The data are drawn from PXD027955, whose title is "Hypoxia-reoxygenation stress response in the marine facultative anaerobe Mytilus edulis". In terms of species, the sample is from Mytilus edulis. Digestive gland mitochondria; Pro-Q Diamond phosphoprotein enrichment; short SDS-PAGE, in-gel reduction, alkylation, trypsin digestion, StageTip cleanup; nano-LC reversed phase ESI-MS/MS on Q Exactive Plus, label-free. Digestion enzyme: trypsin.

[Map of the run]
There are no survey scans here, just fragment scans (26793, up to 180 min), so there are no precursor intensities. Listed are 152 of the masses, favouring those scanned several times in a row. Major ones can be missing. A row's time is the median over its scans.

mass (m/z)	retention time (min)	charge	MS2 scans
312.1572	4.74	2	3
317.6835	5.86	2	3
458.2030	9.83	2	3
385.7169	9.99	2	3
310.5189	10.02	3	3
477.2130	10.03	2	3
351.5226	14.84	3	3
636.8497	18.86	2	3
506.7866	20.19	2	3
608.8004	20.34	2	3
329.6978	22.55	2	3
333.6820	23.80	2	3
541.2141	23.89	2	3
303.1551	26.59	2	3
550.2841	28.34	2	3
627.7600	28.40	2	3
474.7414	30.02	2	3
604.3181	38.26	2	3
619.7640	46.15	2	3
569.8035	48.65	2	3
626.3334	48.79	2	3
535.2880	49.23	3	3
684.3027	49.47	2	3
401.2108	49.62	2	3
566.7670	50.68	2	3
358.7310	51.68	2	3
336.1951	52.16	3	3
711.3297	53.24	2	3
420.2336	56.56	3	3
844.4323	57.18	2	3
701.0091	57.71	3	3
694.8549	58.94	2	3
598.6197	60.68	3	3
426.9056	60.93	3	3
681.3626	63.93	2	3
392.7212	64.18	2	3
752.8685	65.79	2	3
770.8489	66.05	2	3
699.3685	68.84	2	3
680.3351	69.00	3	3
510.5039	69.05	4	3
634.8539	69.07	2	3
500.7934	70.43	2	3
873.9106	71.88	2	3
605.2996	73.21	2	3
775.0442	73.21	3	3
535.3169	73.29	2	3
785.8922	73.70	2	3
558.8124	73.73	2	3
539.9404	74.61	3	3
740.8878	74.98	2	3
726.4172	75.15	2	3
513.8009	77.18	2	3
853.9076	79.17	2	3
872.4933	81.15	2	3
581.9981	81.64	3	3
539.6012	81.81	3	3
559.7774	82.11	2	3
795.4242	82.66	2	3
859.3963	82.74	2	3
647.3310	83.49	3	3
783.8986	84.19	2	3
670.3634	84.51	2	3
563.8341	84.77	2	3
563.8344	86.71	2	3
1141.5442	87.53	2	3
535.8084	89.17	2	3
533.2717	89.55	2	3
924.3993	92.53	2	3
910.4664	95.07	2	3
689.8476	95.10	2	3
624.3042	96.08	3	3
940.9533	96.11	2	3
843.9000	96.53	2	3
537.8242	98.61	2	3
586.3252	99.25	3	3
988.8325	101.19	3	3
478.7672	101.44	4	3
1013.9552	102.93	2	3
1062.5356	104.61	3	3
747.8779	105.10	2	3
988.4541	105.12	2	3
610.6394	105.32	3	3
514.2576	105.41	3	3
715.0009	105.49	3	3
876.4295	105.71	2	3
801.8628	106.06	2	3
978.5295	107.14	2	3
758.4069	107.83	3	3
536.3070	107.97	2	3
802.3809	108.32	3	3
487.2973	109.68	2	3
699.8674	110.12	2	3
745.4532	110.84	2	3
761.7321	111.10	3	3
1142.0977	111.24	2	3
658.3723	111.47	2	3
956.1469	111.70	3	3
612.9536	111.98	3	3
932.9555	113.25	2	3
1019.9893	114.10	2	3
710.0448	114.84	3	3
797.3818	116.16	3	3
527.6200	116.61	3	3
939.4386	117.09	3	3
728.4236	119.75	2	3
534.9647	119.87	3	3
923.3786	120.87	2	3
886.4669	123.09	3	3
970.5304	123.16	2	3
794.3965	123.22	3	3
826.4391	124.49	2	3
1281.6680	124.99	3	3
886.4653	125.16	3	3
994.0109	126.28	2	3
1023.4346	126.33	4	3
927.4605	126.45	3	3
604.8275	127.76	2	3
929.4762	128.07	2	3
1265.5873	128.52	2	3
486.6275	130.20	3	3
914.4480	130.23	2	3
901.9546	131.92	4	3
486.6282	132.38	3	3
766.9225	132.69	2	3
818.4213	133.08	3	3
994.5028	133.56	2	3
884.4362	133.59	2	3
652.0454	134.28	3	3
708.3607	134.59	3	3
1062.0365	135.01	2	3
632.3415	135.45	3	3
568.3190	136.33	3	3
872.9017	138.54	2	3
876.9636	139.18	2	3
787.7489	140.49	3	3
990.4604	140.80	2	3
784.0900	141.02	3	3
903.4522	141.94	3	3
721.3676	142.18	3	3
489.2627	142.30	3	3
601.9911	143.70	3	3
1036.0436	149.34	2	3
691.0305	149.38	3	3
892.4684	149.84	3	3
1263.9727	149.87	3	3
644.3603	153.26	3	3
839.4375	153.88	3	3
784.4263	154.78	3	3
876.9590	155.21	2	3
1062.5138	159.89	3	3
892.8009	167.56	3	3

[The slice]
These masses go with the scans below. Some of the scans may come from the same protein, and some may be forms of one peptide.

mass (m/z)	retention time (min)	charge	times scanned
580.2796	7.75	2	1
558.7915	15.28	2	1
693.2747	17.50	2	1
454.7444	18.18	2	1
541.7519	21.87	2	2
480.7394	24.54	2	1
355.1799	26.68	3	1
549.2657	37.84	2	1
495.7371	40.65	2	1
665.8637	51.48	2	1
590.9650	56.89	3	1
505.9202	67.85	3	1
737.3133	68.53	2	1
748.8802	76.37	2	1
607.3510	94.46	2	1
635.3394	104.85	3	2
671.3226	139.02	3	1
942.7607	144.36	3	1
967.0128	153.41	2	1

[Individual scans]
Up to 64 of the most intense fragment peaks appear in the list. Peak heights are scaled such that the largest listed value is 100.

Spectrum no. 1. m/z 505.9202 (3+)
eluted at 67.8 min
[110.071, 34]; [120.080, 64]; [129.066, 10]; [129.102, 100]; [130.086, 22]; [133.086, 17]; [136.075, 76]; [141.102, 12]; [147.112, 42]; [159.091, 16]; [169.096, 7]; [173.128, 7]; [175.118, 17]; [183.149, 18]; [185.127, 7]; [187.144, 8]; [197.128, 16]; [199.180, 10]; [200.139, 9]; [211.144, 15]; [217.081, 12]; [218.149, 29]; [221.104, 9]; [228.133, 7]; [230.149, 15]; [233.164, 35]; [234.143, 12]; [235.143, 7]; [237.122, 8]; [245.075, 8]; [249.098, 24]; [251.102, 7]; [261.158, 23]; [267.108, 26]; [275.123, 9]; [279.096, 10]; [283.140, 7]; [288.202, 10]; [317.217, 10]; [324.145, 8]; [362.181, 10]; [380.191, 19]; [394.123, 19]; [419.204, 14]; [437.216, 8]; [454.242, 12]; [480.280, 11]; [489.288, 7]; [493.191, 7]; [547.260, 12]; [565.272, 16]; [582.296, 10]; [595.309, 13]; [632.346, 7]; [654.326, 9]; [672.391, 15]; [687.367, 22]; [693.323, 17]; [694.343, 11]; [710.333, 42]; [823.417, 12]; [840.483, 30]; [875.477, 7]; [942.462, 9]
Marked peaks:
y1-18: 129.102
Y immonium: 136.075
y6: 710.333
y1: 147.112
H immonium: 110.071
y2: 218.149
b2: 267.108
b2-18: 249.098
y1-17: 130.086
DDY internal: 394.123
b3: 380.191
b6: 693.323
b5: 565.272
b4-18: 419.204
y5: 595.309
y7: 823.417
b5-18: 547.260
y4: 480.280
b3-18: 362.181
y3: 317.217
y2-18: 200.139
b4: 437.216
DDYV internal: 493.191
b5^2+: 283.140
ID: EHLGQQLDDYVAK
Probability correct: 99%
From: GALNT (MEDL_14067, A0A8S3QRU4)

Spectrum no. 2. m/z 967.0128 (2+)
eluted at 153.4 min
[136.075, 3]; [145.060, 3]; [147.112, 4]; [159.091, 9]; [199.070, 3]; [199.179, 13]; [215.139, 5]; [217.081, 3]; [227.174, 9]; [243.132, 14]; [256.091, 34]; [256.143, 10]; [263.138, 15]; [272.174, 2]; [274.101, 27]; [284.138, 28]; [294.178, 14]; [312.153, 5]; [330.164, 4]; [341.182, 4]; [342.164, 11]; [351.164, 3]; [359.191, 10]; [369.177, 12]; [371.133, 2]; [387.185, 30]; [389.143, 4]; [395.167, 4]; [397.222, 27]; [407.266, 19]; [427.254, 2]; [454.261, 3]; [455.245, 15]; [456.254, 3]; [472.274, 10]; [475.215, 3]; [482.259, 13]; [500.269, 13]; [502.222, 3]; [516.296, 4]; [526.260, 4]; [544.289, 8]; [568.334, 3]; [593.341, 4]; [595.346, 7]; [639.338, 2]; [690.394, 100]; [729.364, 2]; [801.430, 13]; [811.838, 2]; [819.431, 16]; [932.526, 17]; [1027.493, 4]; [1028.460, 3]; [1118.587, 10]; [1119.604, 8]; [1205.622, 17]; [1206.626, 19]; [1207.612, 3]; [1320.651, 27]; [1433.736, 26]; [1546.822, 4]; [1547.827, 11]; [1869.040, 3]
Marked peaks:
y5: 690.394
b3-18: 256.091
b4: 387.185
PW internal: 284.138
y10: 1320.651
PWL internal: 397.222
b3: 274.101
y11: 1433.736
y9 M+1: 1206.626
y3: 407.266
y9: 1205.622
y7: 932.526
y6: 819.431
y2: 294.178
EL internal: 243.132
y6-18: 801.430
b5-18: 482.259
LL-28 internal: 199.179
b5: 500.269
b4-18: 369.177
a5: 472.274
y8: 1118.587
PW-28 internal: 256.143
a4: 359.191
W immonium: 159.091
LL internal: 227.174
PWLF internal: 544.289
b6-18: 595.346
SEL-18 internal: 312.153
EL-28 internal: 215.139
DSW internal: 389.143
y12: 1546.822
y4: 593.341
SEL internal: 330.164
y1: 147.112
WLEP internal: 526.260
b2: 145.060
SE-18 internal: 199.070
SE internal: 217.081
DSW-18 internal: 371.133
ID: GSELLLDSWLEPWLFK
Probability correct: 99%
From: Peptidase M28 domain-containing protein (MEDL_18394, A0A8S3R3M9)

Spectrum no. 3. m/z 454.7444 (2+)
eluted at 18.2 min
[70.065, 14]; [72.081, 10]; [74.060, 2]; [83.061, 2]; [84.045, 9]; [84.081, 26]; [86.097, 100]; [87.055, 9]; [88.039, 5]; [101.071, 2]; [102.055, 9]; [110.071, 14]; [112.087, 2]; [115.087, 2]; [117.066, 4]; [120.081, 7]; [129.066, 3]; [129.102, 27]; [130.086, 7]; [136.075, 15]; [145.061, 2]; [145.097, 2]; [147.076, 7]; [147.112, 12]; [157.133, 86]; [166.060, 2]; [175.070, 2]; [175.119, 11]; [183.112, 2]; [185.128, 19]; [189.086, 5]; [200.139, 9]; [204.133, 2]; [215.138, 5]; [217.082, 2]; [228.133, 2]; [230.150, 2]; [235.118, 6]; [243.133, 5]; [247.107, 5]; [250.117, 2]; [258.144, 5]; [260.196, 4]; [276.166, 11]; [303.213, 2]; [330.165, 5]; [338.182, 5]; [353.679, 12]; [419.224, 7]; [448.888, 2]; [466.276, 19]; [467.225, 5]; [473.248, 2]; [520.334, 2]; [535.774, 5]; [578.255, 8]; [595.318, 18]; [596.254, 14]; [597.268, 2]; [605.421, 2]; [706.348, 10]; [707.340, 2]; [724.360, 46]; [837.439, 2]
Marked peaks:
L/I immonium: 86.097
a2: 157.133
y5: 724.360
y1-18: 129.102
K-17 immonium: 84.081
b2: 185.128
y3: 466.276
y4: 595.318
Y immonium: 136.075
y1: 147.112
y5-18^2+: 353.679
y5-18: 706.348
E-18 immonium: 84.045
E immonium: 102.055
EEYR internal: 578.255
y1-17: 130.086
y6^2+: 419.224
LE-28 internal: 215.138
LE internal: 243.133
R-17 immonium: 112.087
y5-17: 707.340
y2: 303.213
y6: 837.439
ID: ALEEYRK
Probability correct: 99%
From: TROVE2 (MEDL_36959, A0A8S3ST50)

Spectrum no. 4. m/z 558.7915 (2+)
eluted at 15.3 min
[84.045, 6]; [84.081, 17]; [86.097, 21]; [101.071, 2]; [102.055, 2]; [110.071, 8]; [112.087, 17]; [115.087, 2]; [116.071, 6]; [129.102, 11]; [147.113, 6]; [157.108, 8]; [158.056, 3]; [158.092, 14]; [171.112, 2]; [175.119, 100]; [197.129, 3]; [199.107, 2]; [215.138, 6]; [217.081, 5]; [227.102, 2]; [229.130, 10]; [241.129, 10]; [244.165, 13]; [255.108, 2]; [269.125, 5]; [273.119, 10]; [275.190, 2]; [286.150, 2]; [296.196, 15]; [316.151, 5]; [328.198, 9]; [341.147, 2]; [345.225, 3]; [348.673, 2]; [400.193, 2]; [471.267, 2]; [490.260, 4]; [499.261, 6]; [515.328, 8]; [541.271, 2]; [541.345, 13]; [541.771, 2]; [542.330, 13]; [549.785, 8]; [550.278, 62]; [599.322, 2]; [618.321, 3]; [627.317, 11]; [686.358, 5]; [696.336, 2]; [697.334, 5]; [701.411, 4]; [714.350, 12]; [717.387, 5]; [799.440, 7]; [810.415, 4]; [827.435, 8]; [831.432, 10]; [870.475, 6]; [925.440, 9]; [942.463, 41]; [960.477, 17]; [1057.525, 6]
Marked peaks:
y1: 175.119
parent-17^2+: 550.278
b8: 942.463
L/I immonium: 86.097
R-17 immonium: 112.087
y8: 960.477
y1-17: 158.092
b6: 714.350
b5: 627.317
y7: 831.432
b4-18^2+: 241.129
y2-17: 273.119
b8-17: 925.440
y1-18: 157.108
b7: 827.435
parent-18^2+: 549.785
a7: 799.440
b4: 499.261
E-18 immonium: 84.045
b2-17: 269.125
a6: 686.358
SID internal: 316.151
y6: 717.387
b7-17: 810.415
y4: 490.260
y5: 618.321
a4: 471.267
Q immonium: 101.071
E immonium: 102.055
a5: 599.322
b2: 286.150
b3: 400.193
b6-18: 696.336
b6-18^2+: 348.673
ID: RENVQSIDR
Probability correct: 99%
From: TROVE2 (MEDL_36959, A0A8S3ST50)

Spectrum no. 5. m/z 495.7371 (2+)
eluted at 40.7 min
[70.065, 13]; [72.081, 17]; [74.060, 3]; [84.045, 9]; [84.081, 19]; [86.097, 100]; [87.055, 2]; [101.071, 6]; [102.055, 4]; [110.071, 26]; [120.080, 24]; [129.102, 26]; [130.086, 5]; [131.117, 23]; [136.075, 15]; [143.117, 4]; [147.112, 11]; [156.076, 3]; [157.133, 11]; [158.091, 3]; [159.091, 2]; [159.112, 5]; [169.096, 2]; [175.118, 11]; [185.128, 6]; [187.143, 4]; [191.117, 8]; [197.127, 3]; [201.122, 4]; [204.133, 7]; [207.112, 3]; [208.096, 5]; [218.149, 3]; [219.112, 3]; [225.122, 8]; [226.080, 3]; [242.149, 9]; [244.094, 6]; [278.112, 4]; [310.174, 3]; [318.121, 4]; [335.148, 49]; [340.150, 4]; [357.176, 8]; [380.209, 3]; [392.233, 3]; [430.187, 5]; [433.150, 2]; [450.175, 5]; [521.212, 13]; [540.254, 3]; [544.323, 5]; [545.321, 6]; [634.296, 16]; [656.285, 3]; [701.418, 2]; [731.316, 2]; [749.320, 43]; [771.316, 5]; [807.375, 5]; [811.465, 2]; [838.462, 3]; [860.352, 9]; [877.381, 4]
Marked peaks:
L/I immonium: 86.097
y2: 335.148
y6: 749.320
y5: 634.296
y4: 521.212
y1: 175.118
LA-28 internal: 157.133
b2: 242.149
Q-17 immonium: 84.045
y7-17: 860.352
b3: 357.176
b2-17: 225.122
Q immonium: 101.071
LA internal: 185.128
QD internal: 244.094
y3: 450.175
y7-18^2+: 430.187
b3-17: 340.150
y2-17: 318.121
y7: 877.381
y1-17: 158.091
y3-17: 433.150
y6-18: 731.316
ID: LQDLADC[Carbamidomethyl]R
Probability correct: 99%
From: peptidylprolyl isomerase (MEDL_14787, A0A8S3QSY8)

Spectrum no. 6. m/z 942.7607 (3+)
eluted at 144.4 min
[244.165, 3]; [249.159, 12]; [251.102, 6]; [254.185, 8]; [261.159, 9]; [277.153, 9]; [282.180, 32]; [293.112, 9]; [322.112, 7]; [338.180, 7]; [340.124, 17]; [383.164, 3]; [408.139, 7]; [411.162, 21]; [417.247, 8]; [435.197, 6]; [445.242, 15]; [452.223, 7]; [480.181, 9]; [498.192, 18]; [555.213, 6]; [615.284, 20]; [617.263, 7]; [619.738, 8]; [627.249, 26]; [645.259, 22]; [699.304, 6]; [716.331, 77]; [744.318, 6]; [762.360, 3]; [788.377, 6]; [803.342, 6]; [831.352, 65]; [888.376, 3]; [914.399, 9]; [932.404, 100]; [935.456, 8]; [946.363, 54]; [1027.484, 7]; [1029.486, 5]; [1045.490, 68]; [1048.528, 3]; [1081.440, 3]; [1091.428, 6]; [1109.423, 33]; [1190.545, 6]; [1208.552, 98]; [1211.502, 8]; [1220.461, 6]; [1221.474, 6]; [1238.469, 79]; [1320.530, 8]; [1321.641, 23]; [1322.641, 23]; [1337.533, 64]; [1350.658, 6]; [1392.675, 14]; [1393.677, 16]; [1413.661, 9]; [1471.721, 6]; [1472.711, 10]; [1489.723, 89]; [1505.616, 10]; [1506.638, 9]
Marked peaks:
y7: 932.404
y9: 1208.552
y12: 1489.723
b10: 1238.469
y5: 716.331
y8: 1045.490
b11: 1337.533
b8: 946.363
b9: 1109.423
PAI internal: 282.180
b6-18: 627.249
y10 M+1: 1322.641
y10: 1321.641
b6: 645.259
b4: 411.162
y4: 615.284
b5: 498.192
b3: 340.124
y11 M+1: 1393.677
PAIY internal: 445.242
y11: 1392.675
IY-28 internal: 249.159
b13: 1505.616
IY internal: 277.153
b5-18: 480.181
YE internal: 293.112
y7-18: 914.399
b10^2+: 619.738
DYE internal: 408.139
y3: 452.223
y8-18: 1027.484
y2: 338.180
b3-18: 322.112
a6: 617.263
y3-17: 435.197
b13-18^2+: 744.318
b10-18 M+1: 1221.474
b10-18: 1220.461
b9^2+: 555.213
y9-18: 1190.545
y5-17: 699.304
y12-18: 1471.721
a4: 383.164
ID: SDHASFWDYEVPAIYLTDTYNYR
Probability correct: 99%
From: Peptidase M28 domain-containing protein (MEDL_18394, A0A8S3R3M9)

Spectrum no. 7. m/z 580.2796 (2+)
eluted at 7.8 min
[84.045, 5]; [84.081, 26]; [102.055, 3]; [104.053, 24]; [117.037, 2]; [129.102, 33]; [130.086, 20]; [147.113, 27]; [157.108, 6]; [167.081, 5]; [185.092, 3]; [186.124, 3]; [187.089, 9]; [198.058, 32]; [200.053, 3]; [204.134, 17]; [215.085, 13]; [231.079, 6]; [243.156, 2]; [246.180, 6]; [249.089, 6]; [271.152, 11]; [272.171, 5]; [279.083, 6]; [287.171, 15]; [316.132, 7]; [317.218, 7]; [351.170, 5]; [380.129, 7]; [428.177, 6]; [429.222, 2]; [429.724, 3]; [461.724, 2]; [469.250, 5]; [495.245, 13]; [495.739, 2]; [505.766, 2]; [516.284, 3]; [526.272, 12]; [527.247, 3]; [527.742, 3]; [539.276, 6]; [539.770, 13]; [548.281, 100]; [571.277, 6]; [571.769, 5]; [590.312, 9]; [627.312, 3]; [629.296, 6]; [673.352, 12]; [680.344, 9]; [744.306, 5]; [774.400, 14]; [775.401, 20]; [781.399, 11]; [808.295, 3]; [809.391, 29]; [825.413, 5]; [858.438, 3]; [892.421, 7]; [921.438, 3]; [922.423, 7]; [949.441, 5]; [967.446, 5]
Marked peaks:
parent-64^2+: 548.281
y1-18: 129.102
b8: 809.391
y1: 147.113
K-17 immonium: 84.081
M immonium: 104.053
y1-17: 130.086
y2: 204.134
y3-64: 287.171
b5: 526.272
b2: 271.152
a8: 781.399
b7: 680.344
b9-64: 892.421
parent-18^2+: 571.277
E-18 immonium: 84.045
b10-64: 949.441
y3: 351.170
b4: 469.250
y9-64: 825.413
parent-17^2+: 571.769
y7-64: 627.312
y2-18: 186.124
E immonium: 102.055
a2: 243.156
ID: RNPTGPGEM[Oxidation]GK
Probability correct: 99%
From: GALNT (MEDL_14067, A0A8S3QRU4)

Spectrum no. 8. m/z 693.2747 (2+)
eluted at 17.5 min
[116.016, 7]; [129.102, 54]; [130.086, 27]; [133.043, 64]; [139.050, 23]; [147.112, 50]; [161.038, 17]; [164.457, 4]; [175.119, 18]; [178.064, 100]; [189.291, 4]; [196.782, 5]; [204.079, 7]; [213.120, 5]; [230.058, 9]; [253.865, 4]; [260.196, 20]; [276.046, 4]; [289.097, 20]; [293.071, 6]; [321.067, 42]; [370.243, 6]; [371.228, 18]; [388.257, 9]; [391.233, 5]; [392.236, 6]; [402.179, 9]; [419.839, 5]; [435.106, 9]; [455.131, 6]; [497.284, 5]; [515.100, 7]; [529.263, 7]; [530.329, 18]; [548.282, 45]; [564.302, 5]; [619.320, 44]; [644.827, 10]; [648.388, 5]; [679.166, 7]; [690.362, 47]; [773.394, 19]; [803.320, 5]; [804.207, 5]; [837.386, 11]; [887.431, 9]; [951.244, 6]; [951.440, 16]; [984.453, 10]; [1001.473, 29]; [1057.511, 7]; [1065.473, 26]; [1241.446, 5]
Marked peaks:
a1: 133.043
y1-18: 129.102
y1: 147.112
y6: 690.362
y4: 548.282
y5: 619.320
b2: 321.067
y9-64: 1001.473
y1-17: 130.086
y9: 1065.473
C[Carbamidomethyl]Q internal: 289.097
y2: 260.196
y7-64: 773.394
y3-17: 371.228
y8: 951.440
y7: 837.386
b3: 435.106
y8-64: 887.431
y3: 388.257
C[Carbamidomethyl]QL internal: 402.179
b5-17: 679.166
a2: 293.071
y3-18: 370.243
ID: C[Carbamidomethyl]C[Carbamidomethyl]NNM[Oxidation]AAC[Carbamidomethyl]QLK
Probability correct: 99%
From: peptidylprolyl isomerase (MEDL_14787, A0A8S3QSY8)

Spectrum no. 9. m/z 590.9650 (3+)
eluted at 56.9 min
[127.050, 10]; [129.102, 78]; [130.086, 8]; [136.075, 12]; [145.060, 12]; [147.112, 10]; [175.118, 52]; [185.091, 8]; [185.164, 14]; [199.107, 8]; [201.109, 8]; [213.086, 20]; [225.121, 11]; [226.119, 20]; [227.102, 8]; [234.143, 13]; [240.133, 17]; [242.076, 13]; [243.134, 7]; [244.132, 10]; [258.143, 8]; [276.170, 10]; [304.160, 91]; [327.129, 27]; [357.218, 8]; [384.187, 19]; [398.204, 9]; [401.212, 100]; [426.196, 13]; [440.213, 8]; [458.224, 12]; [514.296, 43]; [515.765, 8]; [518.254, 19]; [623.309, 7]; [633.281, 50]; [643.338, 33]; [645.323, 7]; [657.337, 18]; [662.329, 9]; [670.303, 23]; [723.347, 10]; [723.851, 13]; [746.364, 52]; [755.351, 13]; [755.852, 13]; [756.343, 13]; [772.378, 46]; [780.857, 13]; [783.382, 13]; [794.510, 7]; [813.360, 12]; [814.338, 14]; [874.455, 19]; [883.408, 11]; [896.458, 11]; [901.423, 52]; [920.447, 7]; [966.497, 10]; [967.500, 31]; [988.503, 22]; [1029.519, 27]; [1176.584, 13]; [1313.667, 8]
Marked peaks:
y2: 304.160
y1: 175.118
y6: 746.364
y5: 633.281
b6: 670.303
y8: 988.503
y4: 518.254
y7: 874.455
y11^2+: 657.337
b2-18: 240.133
b7: 783.382
b4: 458.224
b3-18^2+: 185.091
b2: 258.143
y11: 1313.667
b4-18: 440.213
ID: KEEAPDINKLDVDER
Probability correct: 99%
From: peptidylprolyl isomerase (MEDL_14787, A0A8S3QSY8)

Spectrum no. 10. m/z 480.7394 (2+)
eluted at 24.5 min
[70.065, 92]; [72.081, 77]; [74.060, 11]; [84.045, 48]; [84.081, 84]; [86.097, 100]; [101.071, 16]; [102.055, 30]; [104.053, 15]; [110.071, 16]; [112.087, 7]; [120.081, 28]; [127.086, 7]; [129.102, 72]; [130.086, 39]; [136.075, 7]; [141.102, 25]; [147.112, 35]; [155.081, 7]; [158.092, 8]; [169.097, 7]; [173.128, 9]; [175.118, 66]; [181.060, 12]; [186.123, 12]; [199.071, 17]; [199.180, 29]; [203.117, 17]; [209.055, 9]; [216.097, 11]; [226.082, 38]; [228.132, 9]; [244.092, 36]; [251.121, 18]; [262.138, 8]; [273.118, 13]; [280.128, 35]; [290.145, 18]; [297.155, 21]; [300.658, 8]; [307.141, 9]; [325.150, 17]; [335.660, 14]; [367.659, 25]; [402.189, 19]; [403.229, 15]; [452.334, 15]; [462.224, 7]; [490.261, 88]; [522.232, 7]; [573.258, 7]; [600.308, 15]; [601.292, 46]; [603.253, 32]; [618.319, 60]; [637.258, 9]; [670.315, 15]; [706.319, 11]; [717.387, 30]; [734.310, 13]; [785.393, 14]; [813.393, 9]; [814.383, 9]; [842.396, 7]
Relative to scan 4, this peptide measures about 156.10 Da lighter. Shared peaks include that scan's y1, y4, y5 and y6. Moved by the same mass: that scan's b3 to 244.092 (b2 here).
Marked peaks:
L/I immonium: 86.097
y4: 490.261
V immonium: 72.081
y1: 175.118
y5: 618.319
E-18 immonium: 84.045
y5-17: 601.292
b2-18: 226.082
b2: 244.092
y6: 717.387
a1: 102.055
y2: 290.145
b3-18: 325.150
Q immonium: 101.071
y3: 403.229
y5-18: 600.308
y2-17: 273.118
a2: 216.097
VQ internal: 228.132
y1-17: 158.092
y5-18^2+: 300.658
R-17 immonium: 112.087
ID: ENVQSIDR
Probability correct: 99%
From: TROVE2 (MEDL_36959, A0A8S3ST50)

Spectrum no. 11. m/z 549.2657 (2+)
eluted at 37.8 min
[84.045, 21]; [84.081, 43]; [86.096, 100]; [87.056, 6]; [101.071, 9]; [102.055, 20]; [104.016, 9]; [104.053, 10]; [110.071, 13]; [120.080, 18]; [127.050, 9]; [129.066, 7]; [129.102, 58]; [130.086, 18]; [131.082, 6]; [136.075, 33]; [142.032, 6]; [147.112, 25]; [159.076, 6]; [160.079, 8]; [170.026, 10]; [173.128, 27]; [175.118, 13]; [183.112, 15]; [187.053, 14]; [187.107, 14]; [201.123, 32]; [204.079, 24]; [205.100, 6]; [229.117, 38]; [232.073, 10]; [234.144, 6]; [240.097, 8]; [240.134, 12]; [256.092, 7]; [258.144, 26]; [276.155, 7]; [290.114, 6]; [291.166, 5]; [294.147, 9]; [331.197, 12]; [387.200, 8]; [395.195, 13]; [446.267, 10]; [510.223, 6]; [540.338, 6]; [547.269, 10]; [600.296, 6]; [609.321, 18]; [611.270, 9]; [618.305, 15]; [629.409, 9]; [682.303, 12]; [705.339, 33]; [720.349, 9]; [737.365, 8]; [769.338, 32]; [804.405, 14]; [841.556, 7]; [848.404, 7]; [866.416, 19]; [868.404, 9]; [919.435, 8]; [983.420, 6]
Marked peaks:
L/I immonium: 86.096
y1-18: 129.102
K-17 immonium: 84.081
b2: 229.117
y7-64: 705.339
y7: 769.338
a2: 201.123
VSA internal: 258.144
y1: 147.112
y1-17: 130.086
y6-64: 618.305
y8-64: 804.405
y3: 395.195
y6: 682.303
y3-64: 331.197
VSA-18 internal: 240.134
M immonium: 104.053
y5-64: 547.269
y2: 294.147
y8: 868.404
y5: 611.270
y9-64: 919.435
y4: 510.223
y9: 983.420
ID: LDVSATDTM[Oxidation]K selected as M+1
Probability correct: 99%
From: TROVE2 (MEDL_36959, A0A8S3ST50)

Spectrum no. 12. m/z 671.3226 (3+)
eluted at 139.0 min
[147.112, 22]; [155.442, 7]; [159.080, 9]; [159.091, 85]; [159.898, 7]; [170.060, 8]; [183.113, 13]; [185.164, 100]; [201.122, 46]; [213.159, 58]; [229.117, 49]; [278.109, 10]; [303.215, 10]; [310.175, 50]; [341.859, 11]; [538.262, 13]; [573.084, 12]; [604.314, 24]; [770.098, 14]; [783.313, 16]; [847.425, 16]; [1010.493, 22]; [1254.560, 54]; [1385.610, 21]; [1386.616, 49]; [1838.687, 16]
Marked peaks:
a2: 185.164
W immonium: 159.091
b2: 213.159
y9: 1254.560
y2: 310.175
VE internal: 229.117
VE-28 internal: 201.122
y4: 604.314
y1: 147.112
y7: 1010.493
y10: 1385.610
y6: 847.425
KDFF internal: 538.262
ID: IVEVWMDEYKDFFYK
Probability correct: 99%
From: GALNT (MEDL_14067, A0A8S3QRU4)

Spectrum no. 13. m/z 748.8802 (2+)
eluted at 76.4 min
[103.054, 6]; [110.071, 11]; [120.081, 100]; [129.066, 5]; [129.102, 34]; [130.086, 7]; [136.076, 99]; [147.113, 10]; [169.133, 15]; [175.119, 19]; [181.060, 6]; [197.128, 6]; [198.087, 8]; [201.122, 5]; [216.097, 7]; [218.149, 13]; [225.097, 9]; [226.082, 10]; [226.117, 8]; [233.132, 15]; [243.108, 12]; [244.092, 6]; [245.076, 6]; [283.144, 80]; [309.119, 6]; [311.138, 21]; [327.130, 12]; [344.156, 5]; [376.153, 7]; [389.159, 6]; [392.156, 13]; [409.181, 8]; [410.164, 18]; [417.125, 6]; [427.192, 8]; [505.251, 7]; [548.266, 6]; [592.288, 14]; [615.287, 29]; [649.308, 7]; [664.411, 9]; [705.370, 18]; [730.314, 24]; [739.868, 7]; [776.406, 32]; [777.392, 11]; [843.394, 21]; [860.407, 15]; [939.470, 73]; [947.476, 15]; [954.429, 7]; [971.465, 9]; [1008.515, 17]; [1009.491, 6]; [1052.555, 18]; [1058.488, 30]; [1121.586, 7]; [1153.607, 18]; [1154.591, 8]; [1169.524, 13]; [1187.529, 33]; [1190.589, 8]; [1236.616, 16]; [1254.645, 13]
Marked peaks:
Y immonium: 136.076
y8: 939.470
y7: 776.406
y1: 175.119
y10: 1153.607
y9: 1052.555
y6: 705.370
y5: 592.288
y11: 1254.645
b2: 243.108
b3-17: 327.130
b2-17: 226.082
b2-18: 225.097
b4-18: 427.192
parent-18^2+: 739.868
y4: 505.251
y3-17: 389.159
b3: 344.156
ID: QNTTIYALSVC[Carbamidomethyl]AR
Probability correct: 99%
From: TROVE2 (MEDL_36959, A0A8S3ST50)
Likely interfering peptide: FYESQIDYYNR [z=2] - b2 311.138, y4 615.287, y5 730.314, y6 843.394, y8 1058.488, y9 1187.529

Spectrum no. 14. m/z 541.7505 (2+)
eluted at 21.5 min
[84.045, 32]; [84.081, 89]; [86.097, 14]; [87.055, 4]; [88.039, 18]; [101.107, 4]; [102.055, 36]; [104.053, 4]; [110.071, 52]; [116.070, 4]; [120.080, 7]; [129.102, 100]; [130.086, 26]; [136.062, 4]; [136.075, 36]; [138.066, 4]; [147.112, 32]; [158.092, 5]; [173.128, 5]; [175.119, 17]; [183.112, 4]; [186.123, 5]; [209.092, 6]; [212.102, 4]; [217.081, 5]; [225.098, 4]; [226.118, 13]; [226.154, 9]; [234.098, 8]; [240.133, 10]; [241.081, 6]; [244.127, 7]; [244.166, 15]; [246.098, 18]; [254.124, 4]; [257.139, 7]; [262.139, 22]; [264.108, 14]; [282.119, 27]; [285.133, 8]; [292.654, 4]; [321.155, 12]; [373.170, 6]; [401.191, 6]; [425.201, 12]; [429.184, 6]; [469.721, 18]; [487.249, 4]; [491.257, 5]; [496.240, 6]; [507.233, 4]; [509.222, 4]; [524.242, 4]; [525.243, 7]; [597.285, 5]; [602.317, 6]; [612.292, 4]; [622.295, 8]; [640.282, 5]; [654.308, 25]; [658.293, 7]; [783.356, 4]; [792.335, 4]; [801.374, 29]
Marked peaks:
y1-18: 129.102
K-17 immonium: 84.081
H immonium: 110.071
Y immonium: 136.075
y1: 147.112
y7: 801.374
b3: 282.119
y1-17: 130.086
y6: 654.308
y2: 262.139
y8^2+: 469.721
D immonium: 88.039
b3-18: 264.108
y3: 425.201
y2-18: 244.127
b7: 658.293
F immonium: 120.080
b4: 429.184
y4: 496.240
y7^2+: 401.191
b7-18: 640.282
y5: 597.285
K immonium: 101.107
a3: 254.124
ID: GSHFGTAYDK
Probability correct: 99%
From: Peptidase M28 domain-containing protein (MEDL_18394, A0A8S3R3M9)

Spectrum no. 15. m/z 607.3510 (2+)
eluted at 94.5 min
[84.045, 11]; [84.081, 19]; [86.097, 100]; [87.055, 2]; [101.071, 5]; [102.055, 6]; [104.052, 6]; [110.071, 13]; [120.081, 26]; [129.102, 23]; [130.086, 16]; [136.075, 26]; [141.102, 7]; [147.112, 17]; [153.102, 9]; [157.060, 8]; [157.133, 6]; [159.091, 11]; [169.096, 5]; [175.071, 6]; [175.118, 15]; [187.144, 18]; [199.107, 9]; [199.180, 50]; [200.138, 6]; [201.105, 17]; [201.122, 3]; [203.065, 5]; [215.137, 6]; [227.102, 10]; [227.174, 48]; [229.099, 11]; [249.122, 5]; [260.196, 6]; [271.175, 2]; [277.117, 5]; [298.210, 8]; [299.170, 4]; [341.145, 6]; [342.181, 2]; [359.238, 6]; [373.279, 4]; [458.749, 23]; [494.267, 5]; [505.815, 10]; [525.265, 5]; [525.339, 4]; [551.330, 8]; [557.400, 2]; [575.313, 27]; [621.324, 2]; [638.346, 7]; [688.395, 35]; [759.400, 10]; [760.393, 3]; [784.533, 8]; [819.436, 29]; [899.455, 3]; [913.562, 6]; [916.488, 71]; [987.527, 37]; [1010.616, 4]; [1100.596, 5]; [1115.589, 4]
Marked peaks:
L/I immonium: 86.097
y1-18: 129.102
K-17 immonium: 84.081
y1: 147.112
y1-17: 130.086
E-18 immonium: 84.045
y9^2+: 505.815
y7: 784.533
LAI internal: 298.210
PENLAI internal: 638.346
y2: 260.196
y8: 913.562
PEN internal: 341.145
a2: 175.071
E immonium: 102.055
PENLA internal: 525.265
b2: 203.065
y3: 373.279
NLA internal: 299.170
y9: 1010.616
N immonium: 87.055
y5: 557.400
ID: SDPENLAILIK selected as M+1
Probability correct: 85%
From: MYO6 (MEDL_15580, A0A8S3QYP7)

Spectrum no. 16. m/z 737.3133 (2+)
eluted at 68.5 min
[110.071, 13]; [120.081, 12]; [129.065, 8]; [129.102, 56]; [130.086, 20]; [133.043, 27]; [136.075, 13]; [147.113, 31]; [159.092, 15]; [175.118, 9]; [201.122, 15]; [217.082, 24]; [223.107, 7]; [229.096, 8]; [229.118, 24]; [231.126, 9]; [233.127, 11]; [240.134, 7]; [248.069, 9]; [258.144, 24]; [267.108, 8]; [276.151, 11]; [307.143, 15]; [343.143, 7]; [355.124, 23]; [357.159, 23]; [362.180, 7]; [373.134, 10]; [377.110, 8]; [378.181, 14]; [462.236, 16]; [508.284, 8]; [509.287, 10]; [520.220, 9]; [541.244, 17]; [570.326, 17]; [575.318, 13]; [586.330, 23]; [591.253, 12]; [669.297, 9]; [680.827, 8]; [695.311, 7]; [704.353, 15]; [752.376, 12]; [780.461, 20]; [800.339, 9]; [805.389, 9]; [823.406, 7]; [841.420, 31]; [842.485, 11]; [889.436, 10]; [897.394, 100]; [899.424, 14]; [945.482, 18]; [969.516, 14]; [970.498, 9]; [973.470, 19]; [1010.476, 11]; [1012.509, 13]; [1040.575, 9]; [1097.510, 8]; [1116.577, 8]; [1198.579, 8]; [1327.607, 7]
Marked peaks:
y7: 897.394
y1-18: 129.102
y1: 147.113
C(cam) immonium: 133.043
b2: 217.082
PMQ internal: 357.159
y1-17: 130.086
y4: 541.244
y2: 307.143
y3: 378.181
Y immonium: 136.075
y8: 1010.476
PMQY internal: 520.220
y5: 669.297
y6: 800.339
b3: 377.110
y9: 1097.510
ID: TDC[Carbamidomethyl]SLPMQYAC[Carbamidomethyl]K
Probability correct: 99%
From: TROVE2 (MEDL_36959, A0A8S3ST50)
Likely interfering peptide: LDEFKHELWEK [z=2] - b2 229.118, y3 462.236, y4 575.318, y6 841.420, b7 899.424, y7 969.516, b8 1012.509, y8 1116.577

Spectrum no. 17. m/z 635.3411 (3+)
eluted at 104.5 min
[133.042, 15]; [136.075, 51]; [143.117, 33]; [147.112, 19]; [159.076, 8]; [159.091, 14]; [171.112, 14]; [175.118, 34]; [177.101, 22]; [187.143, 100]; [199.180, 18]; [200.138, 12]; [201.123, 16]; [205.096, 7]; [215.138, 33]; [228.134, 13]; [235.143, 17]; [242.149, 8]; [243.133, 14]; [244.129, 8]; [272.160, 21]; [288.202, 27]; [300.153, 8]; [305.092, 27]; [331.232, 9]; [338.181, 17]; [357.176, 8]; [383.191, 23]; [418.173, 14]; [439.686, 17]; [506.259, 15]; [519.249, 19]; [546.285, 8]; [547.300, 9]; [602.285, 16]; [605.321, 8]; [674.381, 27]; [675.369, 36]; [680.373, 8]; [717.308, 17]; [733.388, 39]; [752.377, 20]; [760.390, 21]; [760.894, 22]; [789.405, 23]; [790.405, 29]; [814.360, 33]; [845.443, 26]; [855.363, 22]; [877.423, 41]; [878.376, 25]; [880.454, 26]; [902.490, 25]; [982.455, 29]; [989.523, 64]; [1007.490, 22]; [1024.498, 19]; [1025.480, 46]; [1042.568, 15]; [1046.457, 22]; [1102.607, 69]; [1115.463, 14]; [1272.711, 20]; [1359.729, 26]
Marked peaks:
a2: 187.143
y9: 1102.607
y8: 989.523
y1: 175.118
b2: 215.138
y2: 288.202
y5: 674.381
C[Carbamidomethyl]SG internal: 305.092
y15^2+: 845.443
y7: 902.490
y6: 789.405
y13^2+ M+1: 760.894
b3: 272.160
y13^2+: 760.390
y11: 1272.711
C(cam) immonium: 133.042
GIC[Carbamidomethyl]S internal: 418.173
y4: 546.285
y12^2+: 680.373
ID: TLGIC[Carbamidomethyl]SGLLSLDKEELR
Probability correct: 99%
From: MYO6 (MEDL_15580, A0A8S3QYP7)

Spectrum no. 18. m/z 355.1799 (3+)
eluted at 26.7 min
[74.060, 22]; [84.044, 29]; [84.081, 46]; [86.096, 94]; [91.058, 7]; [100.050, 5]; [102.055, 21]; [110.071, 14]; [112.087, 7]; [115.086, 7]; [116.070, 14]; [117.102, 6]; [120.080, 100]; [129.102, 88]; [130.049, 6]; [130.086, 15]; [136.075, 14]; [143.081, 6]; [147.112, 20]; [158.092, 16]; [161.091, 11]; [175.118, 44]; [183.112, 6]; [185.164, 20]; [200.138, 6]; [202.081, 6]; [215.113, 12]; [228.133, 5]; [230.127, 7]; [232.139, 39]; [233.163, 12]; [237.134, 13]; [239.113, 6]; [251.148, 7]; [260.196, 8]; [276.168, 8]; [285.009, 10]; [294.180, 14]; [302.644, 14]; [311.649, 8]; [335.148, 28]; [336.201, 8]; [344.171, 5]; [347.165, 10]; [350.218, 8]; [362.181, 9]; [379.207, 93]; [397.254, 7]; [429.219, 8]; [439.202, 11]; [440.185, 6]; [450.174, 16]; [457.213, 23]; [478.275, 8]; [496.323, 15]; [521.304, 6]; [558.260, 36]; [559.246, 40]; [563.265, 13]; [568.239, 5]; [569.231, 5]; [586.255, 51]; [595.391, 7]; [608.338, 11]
Marked peaks:
F immonium: 120.080
y3: 379.207
b5: 586.255
y1: 175.118
y2: 232.139
a5: 558.260
E-18 immonium: 84.044
b4: 457.213
a1: 102.055
y1-17: 158.092
y2-17: 215.113
b4-18: 439.202
y3-17: 362.181
a4: 429.219
y4: 478.275
R-17 immonium: 112.087
b4-17: 440.185
b5-18: 568.239
b5-17: 569.231
ID: ERGNEVFGR
Probability correct: 99%
From: peptidylprolyl isomerase (MEDL_14787, A0A8S3QSY8)

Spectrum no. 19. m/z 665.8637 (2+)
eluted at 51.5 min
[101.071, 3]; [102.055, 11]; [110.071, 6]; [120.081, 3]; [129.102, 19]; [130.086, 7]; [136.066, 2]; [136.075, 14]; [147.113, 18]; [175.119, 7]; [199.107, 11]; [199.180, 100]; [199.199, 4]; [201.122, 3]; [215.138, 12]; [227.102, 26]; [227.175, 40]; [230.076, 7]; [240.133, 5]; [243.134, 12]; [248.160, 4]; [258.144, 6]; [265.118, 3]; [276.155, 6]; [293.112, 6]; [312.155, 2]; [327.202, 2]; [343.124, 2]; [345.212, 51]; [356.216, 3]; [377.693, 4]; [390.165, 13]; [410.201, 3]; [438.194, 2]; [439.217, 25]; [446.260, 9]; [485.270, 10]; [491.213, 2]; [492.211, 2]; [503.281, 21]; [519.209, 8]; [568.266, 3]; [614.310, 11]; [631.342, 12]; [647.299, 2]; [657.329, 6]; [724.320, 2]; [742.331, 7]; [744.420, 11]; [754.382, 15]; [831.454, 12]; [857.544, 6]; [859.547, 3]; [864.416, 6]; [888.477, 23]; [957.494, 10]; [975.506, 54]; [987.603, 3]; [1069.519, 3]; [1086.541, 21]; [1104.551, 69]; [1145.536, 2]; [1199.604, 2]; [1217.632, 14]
Marked peaks:
a2: 199.180
y11: 1104.551
y10: 975.506
y3: 345.212
b2: 227.175
y9: 888.477
y11-18: 1086.541
y5: 503.281
y1-18: 129.102
y1: 147.113
y12: 1217.632
LE internal: 243.134
y8: 831.454
y6: 631.342
LE-28 internal: 215.138
TP internal: 199.107
y7: 744.420
y6-17: 614.310
E immonium: 102.055
y5-18: 485.270
y10-18: 957.494
y4: 446.260
y1-17: 130.086
GSL internal: 258.144
GSL-18 internal: 240.133
y2: 248.160
b3: 356.216
Q immonium: 101.071
SL internal: 201.122
y3-18: 327.202
ID: ILESGSLQGTPTK
Probability correct: 99%
From: peptidylprolyl isomerase (MEDL_14787, A0A8S3QSY8)

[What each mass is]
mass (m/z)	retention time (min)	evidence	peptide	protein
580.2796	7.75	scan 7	RNPTGPGEM[Oxidation]GK	GALNT (A0A8S3QRU4)
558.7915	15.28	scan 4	RENVQSIDR	TROVE2 (A0A8S3ST50)
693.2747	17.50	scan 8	C[Carbamidomethyl]C[Carbamidomethyl]NNM[Oxidation]AAC[Carbamidomethyl]QLK	peptidylprolyl isomerase (A0A8S3QSY8)
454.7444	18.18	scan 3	ALEEYRK	TROVE2 (A0A8S3ST50)
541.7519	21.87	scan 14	GSHFGTAYDK	Peptidase M28 domain-containing protein (A0A8S3R3M9)
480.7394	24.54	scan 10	ENVQSIDR	TROVE2 (A0A8S3ST50)
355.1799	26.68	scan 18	ERGNEVFGR	peptidylprolyl isomerase (A0A8S3QSY8)
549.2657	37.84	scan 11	LDVSATDTM[Oxidation]K selected as M+1	TROVE2 (A0A8S3ST50)
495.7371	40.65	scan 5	LQDLADC[Carbamidomethyl]R	peptidylprolyl isomerase (A0A8S3QSY8)
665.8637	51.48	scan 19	ILESGSLQGTPTK	peptidylprolyl isomerase (A0A8S3QSY8)
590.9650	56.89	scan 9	KEEAPDINKLDVDER	peptidylprolyl isomerase (A0A8S3QSY8)
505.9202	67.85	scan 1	EHLGQQLDDYVAK	GALNT (A0A8S3QRU4)
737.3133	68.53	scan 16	TDC[Carbamidomethyl]SLPMQYAC[Carbamidomethyl]K	TROVE2 (A0A8S3ST50)
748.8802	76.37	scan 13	QNTTIYALSVC[Carbamidomethyl]AR	TROVE2 (A0A8S3ST50)
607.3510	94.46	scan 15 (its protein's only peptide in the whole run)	SDPENLAILIK selected as M+1	MYO6 (A0A8S3QYP7) (rests on one peptide)
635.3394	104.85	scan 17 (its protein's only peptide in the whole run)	TLGIC[Carbamidomethyl]SGLLSLDKEELR	MYO6 (A0A8S3QYP7) (rests on one peptide)
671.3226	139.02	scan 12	IVEVWMDEYKDFFYK	GALNT (A0A8S3QRU4)
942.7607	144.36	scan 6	SDHASFWDYEVPAIYLTDTYNYR	Peptidase M28 domain-containing protein (A0A8S3R3M9)
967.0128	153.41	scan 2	GSELLLDSWLEPWLFK	Peptidase M28 domain-containing protein (A0A8S3R3M9)

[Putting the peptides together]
- Scans 1, 7 and 12: 3 peptides of GALNT (MEDL_14067, A0A8S3QRU4). These scans cover residues 72-82, 218-230 and 400-414 of its 1210 residues.
- Scans 2, 6 and 14: 3 peptides of Peptidase M28 domain-containing protein (MEDL_18394, A0A8S3R3M9). These scans cover residues 92-101, 147-162 and 277-299 of its 373 residues.
- Scans 3, 4, 10, 11, 13 and 16: 6 peptides of TROVE2 (MEDL_36959, A0A8S3ST50). These scans cover residues 63-71, 97-109, 436-445, 459-470 and 496-502 of its 553 residues.
- Scans 5, 8, 9, 18 and 19: 5 peptides of peptidylprolyl isomerase (MEDL_14787, A0A8S3QSY8). These scans cover residues 349-363, 372-380, 396-416 and 419-429 of its 559 residues.
- Scans 15 and 17: 2 peptides of MYO6 (MEDL_15580, A0A8S3QYP7). These scans cover residues 403-419 and 811-821 of its 1288 residues.